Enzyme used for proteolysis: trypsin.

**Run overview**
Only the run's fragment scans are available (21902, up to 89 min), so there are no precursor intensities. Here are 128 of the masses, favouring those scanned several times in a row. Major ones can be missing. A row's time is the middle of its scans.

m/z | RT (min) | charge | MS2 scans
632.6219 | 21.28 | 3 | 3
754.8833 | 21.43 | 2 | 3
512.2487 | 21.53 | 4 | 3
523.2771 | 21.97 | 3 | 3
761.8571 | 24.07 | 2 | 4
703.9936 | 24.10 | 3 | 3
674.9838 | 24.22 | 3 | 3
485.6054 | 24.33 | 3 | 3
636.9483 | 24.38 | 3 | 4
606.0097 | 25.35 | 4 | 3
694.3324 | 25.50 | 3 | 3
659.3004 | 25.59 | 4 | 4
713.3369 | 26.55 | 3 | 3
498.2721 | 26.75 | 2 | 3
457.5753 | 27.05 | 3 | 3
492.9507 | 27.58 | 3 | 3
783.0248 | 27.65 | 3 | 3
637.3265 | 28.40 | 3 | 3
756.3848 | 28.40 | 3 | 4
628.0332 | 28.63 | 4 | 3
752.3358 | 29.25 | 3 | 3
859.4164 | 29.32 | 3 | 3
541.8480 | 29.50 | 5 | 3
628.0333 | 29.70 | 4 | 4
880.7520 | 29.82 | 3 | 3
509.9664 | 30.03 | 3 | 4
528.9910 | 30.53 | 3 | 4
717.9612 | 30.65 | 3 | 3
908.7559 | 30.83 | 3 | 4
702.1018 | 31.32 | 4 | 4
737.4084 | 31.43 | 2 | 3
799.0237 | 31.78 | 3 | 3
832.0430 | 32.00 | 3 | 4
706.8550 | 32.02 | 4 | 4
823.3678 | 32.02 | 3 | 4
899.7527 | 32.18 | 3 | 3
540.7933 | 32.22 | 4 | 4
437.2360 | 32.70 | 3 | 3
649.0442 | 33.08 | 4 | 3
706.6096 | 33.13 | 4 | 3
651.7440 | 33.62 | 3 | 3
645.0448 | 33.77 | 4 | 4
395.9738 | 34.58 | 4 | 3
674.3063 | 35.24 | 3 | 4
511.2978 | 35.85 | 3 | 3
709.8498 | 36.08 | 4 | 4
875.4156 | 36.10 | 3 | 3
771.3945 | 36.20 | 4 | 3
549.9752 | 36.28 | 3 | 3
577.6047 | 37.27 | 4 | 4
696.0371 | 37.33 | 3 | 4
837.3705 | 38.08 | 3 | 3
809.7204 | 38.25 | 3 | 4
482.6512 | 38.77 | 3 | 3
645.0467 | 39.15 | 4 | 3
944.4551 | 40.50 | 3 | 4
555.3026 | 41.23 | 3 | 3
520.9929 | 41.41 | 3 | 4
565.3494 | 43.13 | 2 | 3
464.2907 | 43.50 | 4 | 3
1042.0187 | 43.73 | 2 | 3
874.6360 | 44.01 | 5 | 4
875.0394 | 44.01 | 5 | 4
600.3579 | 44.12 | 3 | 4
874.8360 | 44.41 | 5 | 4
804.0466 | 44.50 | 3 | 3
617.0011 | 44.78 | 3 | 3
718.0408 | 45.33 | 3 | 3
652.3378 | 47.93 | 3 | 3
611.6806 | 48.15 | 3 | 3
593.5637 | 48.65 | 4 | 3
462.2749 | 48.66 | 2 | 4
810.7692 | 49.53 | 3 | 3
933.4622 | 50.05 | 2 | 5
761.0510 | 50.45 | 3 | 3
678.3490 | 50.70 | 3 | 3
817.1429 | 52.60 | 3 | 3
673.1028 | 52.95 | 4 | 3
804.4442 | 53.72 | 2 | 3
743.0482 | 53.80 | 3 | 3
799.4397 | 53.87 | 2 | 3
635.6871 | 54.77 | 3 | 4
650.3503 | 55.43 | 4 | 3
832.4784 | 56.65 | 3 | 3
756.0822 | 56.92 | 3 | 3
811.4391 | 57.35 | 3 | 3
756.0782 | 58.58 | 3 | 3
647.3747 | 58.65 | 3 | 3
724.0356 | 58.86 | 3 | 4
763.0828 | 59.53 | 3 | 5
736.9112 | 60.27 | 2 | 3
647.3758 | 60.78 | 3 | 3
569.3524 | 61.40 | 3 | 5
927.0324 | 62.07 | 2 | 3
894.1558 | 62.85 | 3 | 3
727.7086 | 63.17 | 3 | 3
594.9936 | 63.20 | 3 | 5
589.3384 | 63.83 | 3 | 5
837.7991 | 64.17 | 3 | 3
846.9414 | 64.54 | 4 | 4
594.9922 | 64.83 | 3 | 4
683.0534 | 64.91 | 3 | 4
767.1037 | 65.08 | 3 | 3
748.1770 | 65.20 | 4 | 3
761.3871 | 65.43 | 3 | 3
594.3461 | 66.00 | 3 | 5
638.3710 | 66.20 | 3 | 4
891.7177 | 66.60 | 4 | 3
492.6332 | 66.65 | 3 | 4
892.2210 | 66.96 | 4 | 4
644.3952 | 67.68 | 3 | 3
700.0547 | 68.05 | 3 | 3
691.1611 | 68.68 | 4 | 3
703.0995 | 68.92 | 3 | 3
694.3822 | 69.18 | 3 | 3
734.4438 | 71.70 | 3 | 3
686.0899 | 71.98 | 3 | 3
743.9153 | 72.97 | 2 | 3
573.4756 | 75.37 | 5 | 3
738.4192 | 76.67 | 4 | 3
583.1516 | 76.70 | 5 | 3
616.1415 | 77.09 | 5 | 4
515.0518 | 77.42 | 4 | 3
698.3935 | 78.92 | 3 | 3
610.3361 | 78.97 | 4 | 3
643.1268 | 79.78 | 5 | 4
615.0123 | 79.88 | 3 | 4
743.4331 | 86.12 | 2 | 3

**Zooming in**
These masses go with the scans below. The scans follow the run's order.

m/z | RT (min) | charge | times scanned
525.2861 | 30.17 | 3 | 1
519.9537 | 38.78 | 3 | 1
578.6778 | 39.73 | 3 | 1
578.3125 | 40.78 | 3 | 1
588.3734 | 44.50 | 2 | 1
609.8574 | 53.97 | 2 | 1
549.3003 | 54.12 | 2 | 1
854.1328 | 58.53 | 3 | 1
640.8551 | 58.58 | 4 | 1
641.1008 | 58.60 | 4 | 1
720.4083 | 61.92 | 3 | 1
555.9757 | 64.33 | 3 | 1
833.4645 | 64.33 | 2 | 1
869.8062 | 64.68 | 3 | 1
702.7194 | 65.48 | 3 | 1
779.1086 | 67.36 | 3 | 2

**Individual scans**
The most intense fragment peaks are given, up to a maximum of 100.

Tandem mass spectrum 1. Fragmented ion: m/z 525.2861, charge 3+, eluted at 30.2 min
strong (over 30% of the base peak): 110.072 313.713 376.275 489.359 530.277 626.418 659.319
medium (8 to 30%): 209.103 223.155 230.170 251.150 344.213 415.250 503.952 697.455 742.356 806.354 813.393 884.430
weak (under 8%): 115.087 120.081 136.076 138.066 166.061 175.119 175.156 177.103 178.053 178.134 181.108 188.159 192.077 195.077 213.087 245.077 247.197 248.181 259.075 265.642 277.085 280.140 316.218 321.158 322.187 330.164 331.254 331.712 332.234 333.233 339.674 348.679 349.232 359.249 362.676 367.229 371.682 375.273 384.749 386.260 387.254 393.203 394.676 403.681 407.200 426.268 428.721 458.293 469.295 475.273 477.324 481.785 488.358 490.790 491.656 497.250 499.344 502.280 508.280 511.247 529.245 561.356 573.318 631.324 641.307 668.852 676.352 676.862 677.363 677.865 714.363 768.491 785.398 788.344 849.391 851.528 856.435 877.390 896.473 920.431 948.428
Ions assigned: 376.275 (y1 +K[+229.1629]), 489.359 (y2 +L), 626.418 (y3 +H), 313.713 (y3^2+), 697.455 (y4 +A), 349.232 (y4^2+), 768.491 (y5 +A), 384.749 (y5^2+), 344.213 (b1 +[+229.1629]-N), 415.250 (b2 +A), 530.277 (b3 +D), 659.319 (b4 +E), 806.354 (b5 +M[+15.9949]), 877.390 (b6 +A), 948.428 (b7 +A), 359.249 (y1-17), 851.528 (y6-64), 641.307 (b4-18), 742.356 (b5-64), 788.344 (b5-18), 813.393 (b6-64), 884.430 (b7-64), 316.218 (a1), 387.254 (a2), 502.280 (a3), 631.324 (a4), 849.391 (a6), 920.431 (a7), 503.952 (precursor-64^3+), 181.108 (AH-28 internal), 209.103 (AH internal), 223.155 (HL-28 internal), 245.077 (DE internal), 251.150 (HL internal), 259.075 (EM[+15.9949]-18 internal), 277.085 (EM[+15.9949] internal), 280.140 (AAH internal), 322.187 (AHL internal), 110.072 (immonium H), 230.170 (whole tag)
Candidates, best first:
  [+229.1629]-NADEM[+15.9949]AAHLK[+229.1629] | 99%

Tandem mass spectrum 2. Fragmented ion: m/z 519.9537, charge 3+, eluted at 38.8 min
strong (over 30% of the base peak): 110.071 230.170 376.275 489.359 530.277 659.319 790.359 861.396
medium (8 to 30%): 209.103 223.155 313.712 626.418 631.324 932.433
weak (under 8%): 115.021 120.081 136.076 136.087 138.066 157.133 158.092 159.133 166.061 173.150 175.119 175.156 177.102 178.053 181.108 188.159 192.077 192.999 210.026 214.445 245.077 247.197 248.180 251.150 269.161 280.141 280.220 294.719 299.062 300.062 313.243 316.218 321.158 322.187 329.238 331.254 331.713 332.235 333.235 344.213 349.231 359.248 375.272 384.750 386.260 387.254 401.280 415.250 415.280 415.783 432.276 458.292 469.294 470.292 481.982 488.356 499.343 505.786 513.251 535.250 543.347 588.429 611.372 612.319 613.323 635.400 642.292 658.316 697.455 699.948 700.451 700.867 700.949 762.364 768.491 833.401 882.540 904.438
Compared with scan 1, this peptide measures about 16.00 Da lighter. The peaks in common include that scan's y1, y2, y3, y3^2+, y4, y4^2+, y5 and y5^2+. Moved by the same mass: scan 1's b5 to 790.359, b6 to 861.396, b7 to 932.433.
Ions assigned: 376.275 (y1 +K[+229.1629]), 489.359 (y2 +L), 626.418 (y3 +H), 313.712 (y3^2+), 697.455 (y4 +A), 349.231 (y4^2+), 768.491 (y5 +A), 384.750 (y5^2+), 344.213 (b1 +[+229.1629]-N), 415.250 (b2 +A), 530.277 (b3 +D), 659.319 (b4 +E), 790.359 (b5 +M), 861.396 (b6 +A), 932.433 (b7 +A), 535.250 (b8^2+ +H), 359.248 (y1-17), 505.786 (y7-18^2+), 513.251 (b3-17), 642.292 (b4-17), 316.218 (a1), 387.254 (a2), 631.324 (a4), 762.364 (a5), 833.401 (a6), 904.438 (a7), 181.108 (AH-28 internal), 209.103 (AH internal), 223.155 (HL-28 internal), 245.077 (DE internal), 251.150 (HL internal), 280.141 (AAH internal), 322.187 (AHL internal), 110.071 (immonium H), 230.170 (whole tag)
Candidates, best first:
  [+229.1629]-NADEMAAHLK[+229.1629] | 99%

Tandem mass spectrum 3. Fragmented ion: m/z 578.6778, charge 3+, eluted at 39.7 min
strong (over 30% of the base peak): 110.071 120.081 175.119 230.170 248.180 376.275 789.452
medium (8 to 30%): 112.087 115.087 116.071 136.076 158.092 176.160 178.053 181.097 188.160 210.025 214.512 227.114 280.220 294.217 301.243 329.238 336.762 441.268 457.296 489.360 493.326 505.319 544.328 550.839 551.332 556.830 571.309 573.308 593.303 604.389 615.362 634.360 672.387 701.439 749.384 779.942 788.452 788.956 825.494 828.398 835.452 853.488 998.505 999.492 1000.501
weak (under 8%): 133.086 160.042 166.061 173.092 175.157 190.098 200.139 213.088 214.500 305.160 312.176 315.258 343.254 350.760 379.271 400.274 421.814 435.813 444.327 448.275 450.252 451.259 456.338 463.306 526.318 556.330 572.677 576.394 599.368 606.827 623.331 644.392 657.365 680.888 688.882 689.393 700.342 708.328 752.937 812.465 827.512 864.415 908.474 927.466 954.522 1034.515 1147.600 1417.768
Ions assigned: 376.275 (y1 +K[+229.1629]), 505.319 (y2 +E), 634.360 (y3 +E), 749.384 (y4 +D), 864.415 (y5 +D), 1034.515 (y7 +GL), 1147.600 (y8 +I), 294.217 (b1^2+ +[+229.1629]-K[+229.1629]), 350.760 (b2^2+ +I), 379.271 (b3^2+ +G), 435.813 (b4^2+ +L), 493.326 (b5^2+ +D), 550.839 (b6^2+ +D), 615.362 (b7^2+ +E), 572.677 (precursor-18^3+), 230.170 (whole tag)
Candidates, best first:
  [+229.1629]-K[+229.1629]IGLDDEEK[+229.1629] | 90%

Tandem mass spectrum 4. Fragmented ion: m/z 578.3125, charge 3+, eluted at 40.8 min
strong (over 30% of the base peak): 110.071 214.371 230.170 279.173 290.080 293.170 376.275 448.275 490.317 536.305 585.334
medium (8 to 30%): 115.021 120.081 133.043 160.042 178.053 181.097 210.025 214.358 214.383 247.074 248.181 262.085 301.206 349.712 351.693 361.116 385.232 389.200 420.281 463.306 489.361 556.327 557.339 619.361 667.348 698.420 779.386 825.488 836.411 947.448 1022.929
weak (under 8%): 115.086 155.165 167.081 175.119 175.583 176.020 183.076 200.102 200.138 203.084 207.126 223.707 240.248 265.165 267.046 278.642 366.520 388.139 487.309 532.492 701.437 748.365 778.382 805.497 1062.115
Ions assigned: 376.275 (y1 +K[+229.1629]), 490.317 (y2 +N), 619.361 (y3 +E), 779.386 (y4 +C[+57.0215]), 836.411 (y5 +G), 301.206 (b1 +[+229.1629]-A), 448.275 (b2 +F), 585.334 (b3 +H), 293.170 (b3^2+), 698.420 (b4 +L), 349.712 (b4^2+), 385.232 (b5^2+ +A), 947.448 (y6-17), 420.281 (a2), 557.339 (a3), 200.102 (AQ internal), 262.085 (C[+57.0215]E-28 internal), 290.080 (C[+57.0215]E internal), 110.071 (immonium H), 120.081 (immonium F), 133.043 (immonium C(cam)), 230.170 (whole tag)
Candidates, best first:
  [+229.1629]-AFHLAQGC[+57.0215]ENK[+229.1629] | 99%

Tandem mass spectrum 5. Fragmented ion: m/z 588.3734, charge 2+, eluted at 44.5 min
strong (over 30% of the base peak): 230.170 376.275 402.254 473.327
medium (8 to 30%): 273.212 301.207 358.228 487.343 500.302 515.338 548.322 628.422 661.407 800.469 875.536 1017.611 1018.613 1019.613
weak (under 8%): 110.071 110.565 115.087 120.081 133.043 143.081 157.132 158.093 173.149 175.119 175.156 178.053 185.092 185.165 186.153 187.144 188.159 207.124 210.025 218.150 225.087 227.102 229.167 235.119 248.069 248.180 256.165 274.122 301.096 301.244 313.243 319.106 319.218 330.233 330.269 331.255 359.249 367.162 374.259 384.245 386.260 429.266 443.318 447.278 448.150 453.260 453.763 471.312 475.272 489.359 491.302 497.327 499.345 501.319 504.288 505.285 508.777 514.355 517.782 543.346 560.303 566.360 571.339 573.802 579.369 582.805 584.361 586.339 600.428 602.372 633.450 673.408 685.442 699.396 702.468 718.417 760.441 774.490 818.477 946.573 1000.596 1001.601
Ions assigned: 376.275 (y1 +K[+229.1629]), 491.302 (y2 +D), 548.322 (y3 +G), 661.407 (y4 +L), 774.490 (y5 +I), 875.536 (y6 +T), 301.207 (b1 +[+229.1629]-A), 402.254 (b2 +T), 515.338 (b3 +I), 628.422 (b4 +L), 685.442 (b5 +G), 800.469 (b6 +D), 359.249 (y1-17), 429.266 (y6-18^2+), 384.245 (b2-18), 497.327 (b3-18), 273.212 (a1), 374.259 (a2), 487.343 (a3), 600.428 (a4), 579.369 (precursor-18^2+), 230.170 (whole tag)
Candidates, best first:
  [+229.1629]-ATILGDK[+229.1629] | 99%

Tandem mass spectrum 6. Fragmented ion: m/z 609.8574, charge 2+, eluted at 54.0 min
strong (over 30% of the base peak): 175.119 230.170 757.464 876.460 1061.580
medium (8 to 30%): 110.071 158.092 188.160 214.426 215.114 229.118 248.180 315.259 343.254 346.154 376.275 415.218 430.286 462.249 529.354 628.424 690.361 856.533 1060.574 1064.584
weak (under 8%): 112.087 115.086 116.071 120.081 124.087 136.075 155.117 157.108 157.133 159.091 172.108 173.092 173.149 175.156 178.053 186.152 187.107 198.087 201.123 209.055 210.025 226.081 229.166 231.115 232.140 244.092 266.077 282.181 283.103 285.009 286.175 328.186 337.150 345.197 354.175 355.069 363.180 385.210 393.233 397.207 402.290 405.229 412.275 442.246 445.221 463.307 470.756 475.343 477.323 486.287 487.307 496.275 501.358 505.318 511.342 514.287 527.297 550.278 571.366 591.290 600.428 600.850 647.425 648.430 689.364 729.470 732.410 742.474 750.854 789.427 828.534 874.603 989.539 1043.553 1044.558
Ions assigned: 175.119 (y1 +R), 232.140 (y2 +G), 363.180 (y3 +M), 462.249 (y4 +V), 591.290 (y5 +E), 690.361 (y6 +V), 789.427 (y7 +V), 876.460 (y8 +S), 343.254 (b1 +[+229.1629]-I), 430.286 (b2 +S), 529.354 (b3 +V), 628.424 (b4 +V), 757.464 (b5 +E), 856.533 (b6 +V), 157.108 (y1-18), 158.092 (y1-17), 215.114 (y2-17), 346.154 (y3-17), 445.221 (y4-17), 412.275 (b2-18), 511.342 (b3-18), 315.259 (a1), 402.290 (a2), 501.358 (a3), 600.428 (a4), 729.470 (a5), 828.534 (a6), 600.850 (precursor-18^2+), 187.107 (SV internal), 201.123 (VE-28 internal), 229.118 (VE internal), 231.115 (VM internal), 286.175 (SVV internal), 328.186 (VVE internal), 415.218 (SVVE internal), 112.087 (immonium R-17), 230.170 (whole tag)
Candidates, best first:
  [+229.1629]-ISVVEVMGR | 99%

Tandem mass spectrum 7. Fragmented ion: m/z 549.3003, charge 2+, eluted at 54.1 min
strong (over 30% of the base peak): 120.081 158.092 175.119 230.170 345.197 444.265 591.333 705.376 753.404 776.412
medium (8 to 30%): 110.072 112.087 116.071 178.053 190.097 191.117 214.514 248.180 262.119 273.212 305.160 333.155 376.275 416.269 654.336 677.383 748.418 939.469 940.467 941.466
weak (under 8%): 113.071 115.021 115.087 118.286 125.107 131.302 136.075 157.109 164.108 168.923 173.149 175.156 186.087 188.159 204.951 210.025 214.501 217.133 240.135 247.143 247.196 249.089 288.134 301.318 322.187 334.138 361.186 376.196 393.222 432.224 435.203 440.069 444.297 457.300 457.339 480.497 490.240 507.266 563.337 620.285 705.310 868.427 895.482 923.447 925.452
Ions assigned: 175.119 (y1 +R), 322.187 (y2 +F), 393.222 (y3 +A), 507.266 (y4 +N), 654.336 (y5 +F), 753.404 (y6 +V), 345.197 (b1 +[+229.1629]-D), 444.265 (b2 +V), 591.333 (b3 +F), 705.376 (b4 +N), 776.412 (b5 +A), 157.109 (y1-18), 158.092 (y1-17), 305.160 (y2-17), 376.196 (y3-17), 490.240 (y4-17), 416.269 (a2), 563.337 (a3), 677.383 (a4), 748.418 (a5), 186.087 (NA internal), 247.143 (VF internal), 262.119 (FN internal), 333.155 (FNA internal), 361.186 (VFN internal), 432.224 (VFNA internal), 112.087 (immonium R-17), 120.081 (immonium F), 230.170 (whole tag)
Candidates, best first:
  [+229.1629]-DVFNAFR | 99%

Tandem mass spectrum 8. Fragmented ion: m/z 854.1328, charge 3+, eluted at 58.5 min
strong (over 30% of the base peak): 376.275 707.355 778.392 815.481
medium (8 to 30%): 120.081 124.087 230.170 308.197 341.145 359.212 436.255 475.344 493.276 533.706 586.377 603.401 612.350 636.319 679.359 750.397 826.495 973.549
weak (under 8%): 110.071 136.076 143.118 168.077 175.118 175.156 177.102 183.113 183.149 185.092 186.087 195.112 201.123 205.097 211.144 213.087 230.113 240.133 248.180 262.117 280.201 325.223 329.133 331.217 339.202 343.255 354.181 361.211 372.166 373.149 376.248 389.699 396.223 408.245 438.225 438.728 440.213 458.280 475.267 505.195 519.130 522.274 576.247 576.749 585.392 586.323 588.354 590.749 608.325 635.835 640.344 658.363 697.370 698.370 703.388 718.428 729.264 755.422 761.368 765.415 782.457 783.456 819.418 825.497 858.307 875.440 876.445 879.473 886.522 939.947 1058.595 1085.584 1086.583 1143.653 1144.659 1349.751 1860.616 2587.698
Ions assigned: 376.275 (y1 +K[+229.1629]), 475.344 (y2 +V), 603.401 (y3 +Q), 718.428 (y4 +D), 815.481 (y5 +P), 408.245 (y5^2+), 886.522 (y6 +A), 973.549 (y7 +S), 1143.653 (y9 +GI), 359.212 (b1 +[+229.1629]-E), 522.274 (b2 +Y), 636.319 (b3 +N), 707.355 (b4 +A), 778.392 (b5 +A), 875.440 (b6 +P), 1085.584 (b8 +PL), 585.392 (y3-18), 586.377 (y3-17), 761.368 (b5-17), 331.217 (a1), 608.325 (a3), 679.359 (a4), 750.397 (a5), 177.102 (GF-28 internal), 183.113 (IS-18 internal), 183.149 (PL-28 internal), 185.092 (PD-28 internal), 186.087 (NA internal), 195.112 (PP internal), 201.123 (IS internal), 205.097 (GF internal), 211.144 (PL internal), 213.087 (PD internal), 240.133 (AAP internal), 262.117 (GFG internal), 308.197 (PPL internal), 339.202 (PLQ internal), 341.145 (PDQ internal), 396.223 (PLQG internal), 436.255 (PPLQ internal), 440.213 (PDQV internal), 493.276 (PPLQG internal), 640.344 (PPLQGF internal), 120.081 (immonium F), 136.076 (immonium Y), 230.170 (whole tag), 1144.659 (y9 13C)
Candidates, best first:
  [+229.1629]-EYNAAPPLQGFGISAPDQVK[+229.1629] | 99%

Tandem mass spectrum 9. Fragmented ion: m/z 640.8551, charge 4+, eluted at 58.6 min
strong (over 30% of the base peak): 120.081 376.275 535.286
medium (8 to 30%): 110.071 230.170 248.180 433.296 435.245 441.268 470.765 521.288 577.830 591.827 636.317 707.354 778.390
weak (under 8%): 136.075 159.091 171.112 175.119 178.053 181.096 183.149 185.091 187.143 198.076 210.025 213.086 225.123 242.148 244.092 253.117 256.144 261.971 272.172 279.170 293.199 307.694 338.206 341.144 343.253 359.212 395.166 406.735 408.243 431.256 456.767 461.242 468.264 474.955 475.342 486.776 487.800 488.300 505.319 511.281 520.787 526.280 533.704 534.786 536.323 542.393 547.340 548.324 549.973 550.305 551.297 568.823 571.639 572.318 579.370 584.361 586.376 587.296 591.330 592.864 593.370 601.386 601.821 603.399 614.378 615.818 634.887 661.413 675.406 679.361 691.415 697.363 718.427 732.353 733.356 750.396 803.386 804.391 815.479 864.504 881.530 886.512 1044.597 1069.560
Same neutral mass as scan 8, in a different charge state and at about the same time. Shared peaks include scan 8's b5, y1, y2, y3, y4, y5, y5^2+ and y6.
Ions assigned: 376.275 (y1 +K[+229.1629]), 475.342 (y2 +V), 603.399 (y3 +Q), 718.427 (y4 +D), 815.479 (y5 +P), 408.243 (y5^2+), 886.512 (y6 +A), 551.297 (y19^4+), 359.212 (b1 +[+229.1629]-E), 636.317 (b3 +YN), 707.354 (b4 +A), 778.390 (b5 +A), 586.376 (y3-17), 435.245 (y6-17^2+), 679.361 (a4), 750.396 (a5), 341.144 (PDQ internal), 120.081 (immonium F), 136.075 (immonium Y), 230.170 (whole tag)
Candidates, best first:
  [+229.1629]-EYNAAPPLQGFGISAPDQVK[+229.1629] | 90%

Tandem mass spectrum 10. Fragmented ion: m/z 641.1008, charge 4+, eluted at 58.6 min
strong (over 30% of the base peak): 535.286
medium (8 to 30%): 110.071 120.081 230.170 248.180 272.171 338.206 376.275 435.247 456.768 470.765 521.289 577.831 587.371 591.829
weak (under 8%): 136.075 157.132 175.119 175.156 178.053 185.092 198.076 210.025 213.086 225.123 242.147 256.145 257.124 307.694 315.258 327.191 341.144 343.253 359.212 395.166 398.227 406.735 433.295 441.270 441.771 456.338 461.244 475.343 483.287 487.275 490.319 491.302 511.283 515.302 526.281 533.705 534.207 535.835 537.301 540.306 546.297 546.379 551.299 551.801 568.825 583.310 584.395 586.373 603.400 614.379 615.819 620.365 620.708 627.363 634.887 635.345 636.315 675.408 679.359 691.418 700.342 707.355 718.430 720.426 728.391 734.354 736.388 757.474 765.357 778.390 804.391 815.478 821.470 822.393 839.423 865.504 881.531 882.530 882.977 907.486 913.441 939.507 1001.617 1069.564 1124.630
Ions assigned: 376.275 (y1 +K[+229.1629]), 475.343 (y2 +V), 603.400 (y3 +Q), 718.430 (y4 +D), 815.478 (y5 +P), 487.275 (y7^2+ +SA), 551.299 (y19^4+), 359.212 (b1 +[+229.1629]-E), 636.315 (b3 +YN), 707.355 (b4 +A), 778.390 (b5 +A), 586.373 (y3-17), 435.247 (y6-17^2+), 679.359 (a4), 120.081 (immonium F), 136.075 (immonium Y), 230.170 (whole tag)
Candidates, best first:
  [+229.1629]-EYNAAPPLQGFGISAPDQVK[+229.1629] with an M+1 precursor | 98%

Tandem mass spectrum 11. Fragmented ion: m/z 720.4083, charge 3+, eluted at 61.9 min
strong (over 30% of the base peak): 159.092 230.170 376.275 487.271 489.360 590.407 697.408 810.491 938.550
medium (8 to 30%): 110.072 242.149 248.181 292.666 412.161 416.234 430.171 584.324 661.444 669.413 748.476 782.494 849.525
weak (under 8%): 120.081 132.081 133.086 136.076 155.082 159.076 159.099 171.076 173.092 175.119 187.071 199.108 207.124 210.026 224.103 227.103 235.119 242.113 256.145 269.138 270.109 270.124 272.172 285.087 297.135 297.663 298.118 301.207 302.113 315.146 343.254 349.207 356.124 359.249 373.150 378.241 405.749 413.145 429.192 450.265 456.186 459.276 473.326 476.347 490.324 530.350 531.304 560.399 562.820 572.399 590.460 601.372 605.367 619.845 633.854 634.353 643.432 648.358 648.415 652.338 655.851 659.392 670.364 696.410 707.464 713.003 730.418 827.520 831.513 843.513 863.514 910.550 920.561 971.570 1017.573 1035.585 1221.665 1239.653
Ions assigned: 376.275 (y1 +K[+229.1629]), 489.360 (y2 +L), 590.407 (y3 +T), 661.444 (y4 +A), 748.476 (y5 +S), 849.525 (y6 +T), 920.561 (y7 +A), 1035.585 (y8 +D), 1221.665 (y9 +W), 301.207 (b1 +[+229.1629]-A), 416.234 (b2 +D), 487.271 (b3 +A), 584.324 (b4 +P), 697.408 (b5 +L), 810.491 (b6 +I), 938.550 (b7 +Q), 1239.653 (b9 +WD), 359.249 (y1-17), 572.399 (y3-18), 643.432 (y4-18), 831.513 (y6-18), 1017.573 (y8-18), 459.276 (a3), 669.413 (a5), 782.494 (a6), 910.550 (a7), 155.082 (AT-18 internal), 159.076 (SA internal), 173.092 (AT internal), 187.071 (DA internal), 242.149 (IQ internal), 302.113 (WD internal), 315.146 (QW internal), 373.150 (WDA internal), 430.171 (QWD internal), 159.092 (immonium W), 230.170 (whole tag)
Candidates, best first:
  [+229.1629]-ADAPLIQWDATSATLK[+229.1629] | 99%

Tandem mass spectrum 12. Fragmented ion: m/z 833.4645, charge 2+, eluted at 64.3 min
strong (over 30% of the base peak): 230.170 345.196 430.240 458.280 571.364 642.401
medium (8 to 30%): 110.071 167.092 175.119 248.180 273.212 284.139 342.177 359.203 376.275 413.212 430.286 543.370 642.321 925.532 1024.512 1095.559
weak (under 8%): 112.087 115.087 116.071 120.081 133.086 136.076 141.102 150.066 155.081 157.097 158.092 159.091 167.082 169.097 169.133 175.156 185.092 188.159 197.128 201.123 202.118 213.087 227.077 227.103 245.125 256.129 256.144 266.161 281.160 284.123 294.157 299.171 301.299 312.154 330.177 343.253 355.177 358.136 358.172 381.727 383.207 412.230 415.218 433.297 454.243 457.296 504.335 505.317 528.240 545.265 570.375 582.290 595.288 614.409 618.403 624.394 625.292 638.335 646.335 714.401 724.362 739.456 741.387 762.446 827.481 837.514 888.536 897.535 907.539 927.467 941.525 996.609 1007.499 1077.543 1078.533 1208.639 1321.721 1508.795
Ions assigned: 175.119 (y1 +R), 359.203 (y3 +PS), 430.240 (y4 +A), 545.265 (y5 +D), 642.321 (y6 +P), 741.387 (y7 +V), 927.467 (y8 +W), 1024.512 (y9 +P), 1095.559 (y10 +A), 1208.639 (y11 +L), 1321.721 (y12 +L), 345.196 (b1 +[+229.1629]-D), 458.280 (b2 +L), 571.364 (b3 +L), 642.401 (b4 +A), 739.456 (b5 +P), 925.532 (b6 +W), 158.092 (y1-17), 245.125 (y2-17), 342.177 (y3-17), 412.230 (y4-18), 413.212 (y4-17), 528.240 (y5-17), 625.292 (y6-17), 724.362 (y7-17), 1007.499 (y9-17), 1077.543 (y10-18), 1078.533 (y10-17), 624.394 (b4-18), 430.286 (a2), 543.370 (a3), 614.409 (a4), 897.535 (a6), 141.102 (AP-28 internal), 157.097 (PS-28 internal), 167.082 (PS-18 internal), 169.097 (AP internal), 169.133 (VP-28 internal), 185.092 (PS internal), 197.128 (VP internal), 213.087 (PD internal), 256.129 (APS internal), 256.144 (PW-28 internal), 284.123 (PDA internal), 284.139 (PW internal), 312.154 (VPD internal), 355.177 (APW internal), 383.207 (PWV internal), 454.243 (APWV internal), 595.288 (PWVPD internal), 112.087 (immonium R-17), 159.091 (immonium W), 230.170 (whole tag)
Candidates, best first:
  [+229.1629]-DLLAPWVPDAPSR | 99%

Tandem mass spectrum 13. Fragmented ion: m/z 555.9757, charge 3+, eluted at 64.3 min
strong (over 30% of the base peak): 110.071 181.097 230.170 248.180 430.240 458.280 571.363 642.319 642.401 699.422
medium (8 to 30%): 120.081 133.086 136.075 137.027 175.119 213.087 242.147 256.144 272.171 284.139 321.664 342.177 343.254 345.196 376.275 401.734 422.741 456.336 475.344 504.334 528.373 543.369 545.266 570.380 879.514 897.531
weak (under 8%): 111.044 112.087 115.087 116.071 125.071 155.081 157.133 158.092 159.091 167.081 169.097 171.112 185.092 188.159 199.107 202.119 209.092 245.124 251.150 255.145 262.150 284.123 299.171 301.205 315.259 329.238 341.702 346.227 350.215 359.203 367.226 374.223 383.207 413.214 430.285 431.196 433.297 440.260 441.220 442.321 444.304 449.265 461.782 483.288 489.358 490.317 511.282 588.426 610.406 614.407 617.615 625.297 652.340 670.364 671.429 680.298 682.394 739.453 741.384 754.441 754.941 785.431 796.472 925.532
Same neutral mass as scan 12, at another charge and at about the same time. The peaks in common include scan 12's b5, b6, y1, y3, y4, y5, y6 and y7.
Ions assigned: 175.119 (y1 +R), 262.150 (y2 +S), 359.203 (y3 +P), 430.240 (y4 +A), 545.266 (y5 +D), 642.319 (y6 +P), 321.664 (y6^2+), 741.384 (y7 +V), 345.196 (b1 +[+229.1629]-D), 458.280 (b2 +L), 571.363 (b3 +L), 642.401 (b4 +A), 739.453 (b5 +P), 925.532 (b6 +W), 158.092 (y1-17), 245.124 (y2-17), 342.177 (y3-17), 413.214 (y4-17), 625.297 (y6-17), 430.285 (a2), 543.369 (a3), 614.407 (a4), 897.531 (a6), 284.123 (PDA internal), 383.207 (PWV internal), 112.087 (immonium R-17), 159.091 (immonium W), 230.170 (whole tag)
Candidates, best first:
  [+229.1629]-DLLAPWVPDAPSR | 99%

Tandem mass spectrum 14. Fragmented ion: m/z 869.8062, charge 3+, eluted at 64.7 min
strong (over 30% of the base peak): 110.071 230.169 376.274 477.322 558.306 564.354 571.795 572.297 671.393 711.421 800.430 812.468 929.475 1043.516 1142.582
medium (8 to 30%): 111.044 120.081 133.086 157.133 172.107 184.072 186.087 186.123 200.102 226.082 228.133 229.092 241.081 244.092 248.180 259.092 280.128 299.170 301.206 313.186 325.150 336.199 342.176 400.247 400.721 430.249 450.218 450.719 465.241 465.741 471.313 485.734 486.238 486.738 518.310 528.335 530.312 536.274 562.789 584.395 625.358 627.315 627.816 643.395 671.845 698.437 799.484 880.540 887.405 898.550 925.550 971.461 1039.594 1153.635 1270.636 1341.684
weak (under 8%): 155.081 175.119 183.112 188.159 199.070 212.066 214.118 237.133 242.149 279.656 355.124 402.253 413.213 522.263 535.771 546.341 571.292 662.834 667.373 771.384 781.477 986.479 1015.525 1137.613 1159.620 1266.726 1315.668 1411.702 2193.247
Ions assigned: 376.274 (y1 +K[+229.1629]), 477.322 (y2 +T), 564.354 (y3 +S), 711.421 (y4 +F), 812.468 (y5 +T), 925.550 (y6 +L), 1039.594 (y7 +N), 1153.635 (y8 +N), 1266.726 (y9 +L), 301.206 (b1 +[+229.1629]-A), 430.249 (b2 +E), 558.306 (b3 +Q), 671.393 (b4 +L), 800.430 (b5 +E), 929.475 (b6 +E), 1043.516 (b7 +N), 1142.582 (b8 +V), 1270.636 (b9 +Q), 1341.684 (b10 +A), 546.341 (y3-18), 402.253 (a2), 530.312 (a3), 643.395 (a4), 1015.525 (a7), 172.107 (QA-28 internal), 186.123 (NV-28 internal), 200.102 (QA internal), 214.118 (NV internal), 226.082 (EN-18 internal), 228.133 (VQ internal), 229.092 (NN internal), 241.081 (EE-18 internal), 242.149 (QL internal), 244.092 (EN internal), 259.092 (EE internal), 299.170 (VQA internal), 313.186 (QAL internal), 342.176 (NVQ internal), 413.213 (NVQA internal), 120.081 (immonium F), 230.169 (whole tag)
Candidates, best first:
  [+229.1629]-AEQLEENVQALNNLTFSTK[+229.1629] | 99%

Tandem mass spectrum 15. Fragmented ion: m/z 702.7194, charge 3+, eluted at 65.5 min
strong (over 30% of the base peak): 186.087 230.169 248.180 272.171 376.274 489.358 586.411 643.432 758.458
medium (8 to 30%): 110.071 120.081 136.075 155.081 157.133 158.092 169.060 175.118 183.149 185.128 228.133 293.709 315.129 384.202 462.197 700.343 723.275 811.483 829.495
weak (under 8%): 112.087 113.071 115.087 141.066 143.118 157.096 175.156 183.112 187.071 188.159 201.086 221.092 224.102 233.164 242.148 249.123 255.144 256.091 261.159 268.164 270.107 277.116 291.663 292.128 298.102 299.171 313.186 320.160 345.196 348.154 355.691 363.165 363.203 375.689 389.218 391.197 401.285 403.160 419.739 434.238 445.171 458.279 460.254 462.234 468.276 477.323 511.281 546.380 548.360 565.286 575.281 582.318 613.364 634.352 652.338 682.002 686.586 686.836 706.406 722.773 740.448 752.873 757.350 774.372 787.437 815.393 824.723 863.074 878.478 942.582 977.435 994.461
Ions assigned: 376.274 (y1 +K[+229.1629]), 489.358 (y2 +L), 586.411 (y3 +P), 293.709 (y3^2+), 643.432 (y4 +G), 758.458 (y5 +D), 829.495 (y6 +A), 942.582 (y7 +I), 186.087 (b2 +NA), 315.129 (b3 +E), 462.197 (b4 +F), 575.281 (b5 +L), 774.372 (b7 +QA), 994.461 (b9 +YG), 740.448 (y5-18), 811.483 (y6-18), 169.060 (b2-17), 298.102 (b3-17), 445.171 (b4-17), 757.350 (b7-17), 977.435 (b9-17), 158.092 (a2), 155.081 (GP internal), 157.096 (GV internal), 157.133 (AI-28 internal), 185.128 (AI internal), 187.071 (AD internal), 201.086 (AE internal), 221.092 (YG internal), 228.133 (GVA internal), 233.164 (FL-28 internal), 242.148 (LQ internal), 249.123 (EF-28 internal), 261.159 (FL internal), 268.164 (GPL internal), 270.107 (DGP internal), 277.116 (EF internal), 292.128 (AYG internal), 313.186 (LQA internal), 320.160 (YGV internal), 348.154 (AEF internal), 363.165 (QAY internal), 389.218 (FLQ internal), 391.197 (AYGV internal), 460.254 (FLQA internal), 120.081 (immonium F), 136.075 (immonium Y), 230.169 (whole tag)
Candidates, best first:
  NAEFLQAYGVAIADGPLK[+229.1629] | 99%

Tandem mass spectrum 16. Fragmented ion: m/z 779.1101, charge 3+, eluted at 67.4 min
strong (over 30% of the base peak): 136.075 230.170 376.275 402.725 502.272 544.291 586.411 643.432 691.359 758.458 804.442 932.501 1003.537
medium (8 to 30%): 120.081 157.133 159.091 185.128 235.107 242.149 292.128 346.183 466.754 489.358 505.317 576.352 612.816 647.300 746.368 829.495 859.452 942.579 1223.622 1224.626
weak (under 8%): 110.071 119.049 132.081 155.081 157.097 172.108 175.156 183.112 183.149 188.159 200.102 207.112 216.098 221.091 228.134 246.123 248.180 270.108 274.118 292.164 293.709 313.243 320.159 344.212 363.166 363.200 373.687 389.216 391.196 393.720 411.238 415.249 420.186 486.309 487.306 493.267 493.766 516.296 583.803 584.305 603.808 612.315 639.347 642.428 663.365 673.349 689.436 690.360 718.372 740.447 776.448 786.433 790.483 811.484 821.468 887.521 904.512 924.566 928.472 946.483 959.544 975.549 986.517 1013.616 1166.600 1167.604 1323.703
Relative to scan 15, this peptide measures about 229.17 Da heavier. Shared peaks include scan 15's y1, y2, y3, y3^2+, y4, y5, y6 and y7. Moved by the same mass: that scan's b2 to 415.249, b3 to 544.291, b4 to 691.359, b5 to 804.442, b7 to 1003.537.
Ions assigned: 376.275 (y1 +K[+229.1629]), 489.358 (y2 +L), 586.411 (y3 +P), 293.709 (y3^2+), 643.432 (y4 +G), 758.458 (y5 +D), 829.495 (y6 +A), 942.579 (y7 +I), 1013.616 (y8 +A), 344.212 (b1 +[+229.1629]-N), 415.249 (b2 +A), 544.291 (b3 +E), 691.359 (b4 +F), 804.442 (b5 +L), 932.501 (b6 +Q), 1003.537 (b7 +A), 1166.600 (b8 +Y), 1223.622 (b9 +G), 740.447 (y5-18), 811.484 (y6-18), 924.566 (y7-18), 576.352 (y10-18^2+), 673.349 (b4-18), 786.433 (b5-18), 986.517 (b7-17), 516.296 (a3), 663.365 (a4), 776.448 (a5), 975.549 (a7), 155.081 (GP internal), 157.097 (GV internal), 157.133 (AI-28 internal), 172.108 (QA-28 internal), 185.128 (AI internal), 200.102 (QA internal), 207.112 (AY-28 internal), 221.091 (YG internal), 228.134 (GVA internal), 235.107 (AY internal), 242.149 (LQ internal), 270.108 (DGP internal), 292.128 (AYG internal), 320.159 (YGV internal), 363.166 (QAY internal), 389.216 (FLQ internal), 391.196 (AYGV internal), 420.186 (QAYG internal), 120.081 (immonium F), 136.075 (immonium Y), 230.170 (whole tag), 1167.604 (b8 13C), 1224.626 (b9 13C)
Candidates, best first:
  [+229.1629]-NAEFLQAYGVAIADGPLK[+229.1629] | 99%

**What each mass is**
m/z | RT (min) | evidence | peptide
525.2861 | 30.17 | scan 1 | [+229.1629]-NADEM[+15.9949]AAHLK[+229.1629]
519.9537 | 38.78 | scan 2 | [+229.1629]-NADEMAAHLK[+229.1629]
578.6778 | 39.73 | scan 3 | [+229.1629]-K[+229.1629]IGLDDEEK[+229.1629]
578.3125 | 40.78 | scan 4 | [+229.1629]-AFHLAQGC[+57.0215]ENK[+229.1629]
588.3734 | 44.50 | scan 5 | [+229.1629]-ATILGDK[+229.1629]
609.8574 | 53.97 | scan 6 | [+229.1629]-ISVVEVMGR
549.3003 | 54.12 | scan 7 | [+229.1629]-DVFNAFR
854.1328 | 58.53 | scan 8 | [+229.1629]-EYNAAPPLQGFGISAPDQVK[+229.1629]
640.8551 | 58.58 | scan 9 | [+229.1629]-EYNAAPPLQGFGISAPDQVK[+229.1629]
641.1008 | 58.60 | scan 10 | [+229.1629]-EYNAAPPLQGFGISAPDQVK[+229.1629] with an M+1 precursor
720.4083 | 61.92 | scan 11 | [+229.1629]-ADAPLIQWDATSATLK[+229.1629]
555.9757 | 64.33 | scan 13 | [+229.1629]-DLLAPWVPDAPSR
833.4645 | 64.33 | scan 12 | [+229.1629]-DLLAPWVPDAPSR
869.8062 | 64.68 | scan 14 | [+229.1629]-AEQLEENVQALNNLTFSTK[+229.1629]
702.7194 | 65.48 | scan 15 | NAEFLQAYGVAIADGPLK[+229.1629]
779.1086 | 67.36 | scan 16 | [+229.1629]-NAEFLQAYGVAIADGPLK[+229.1629]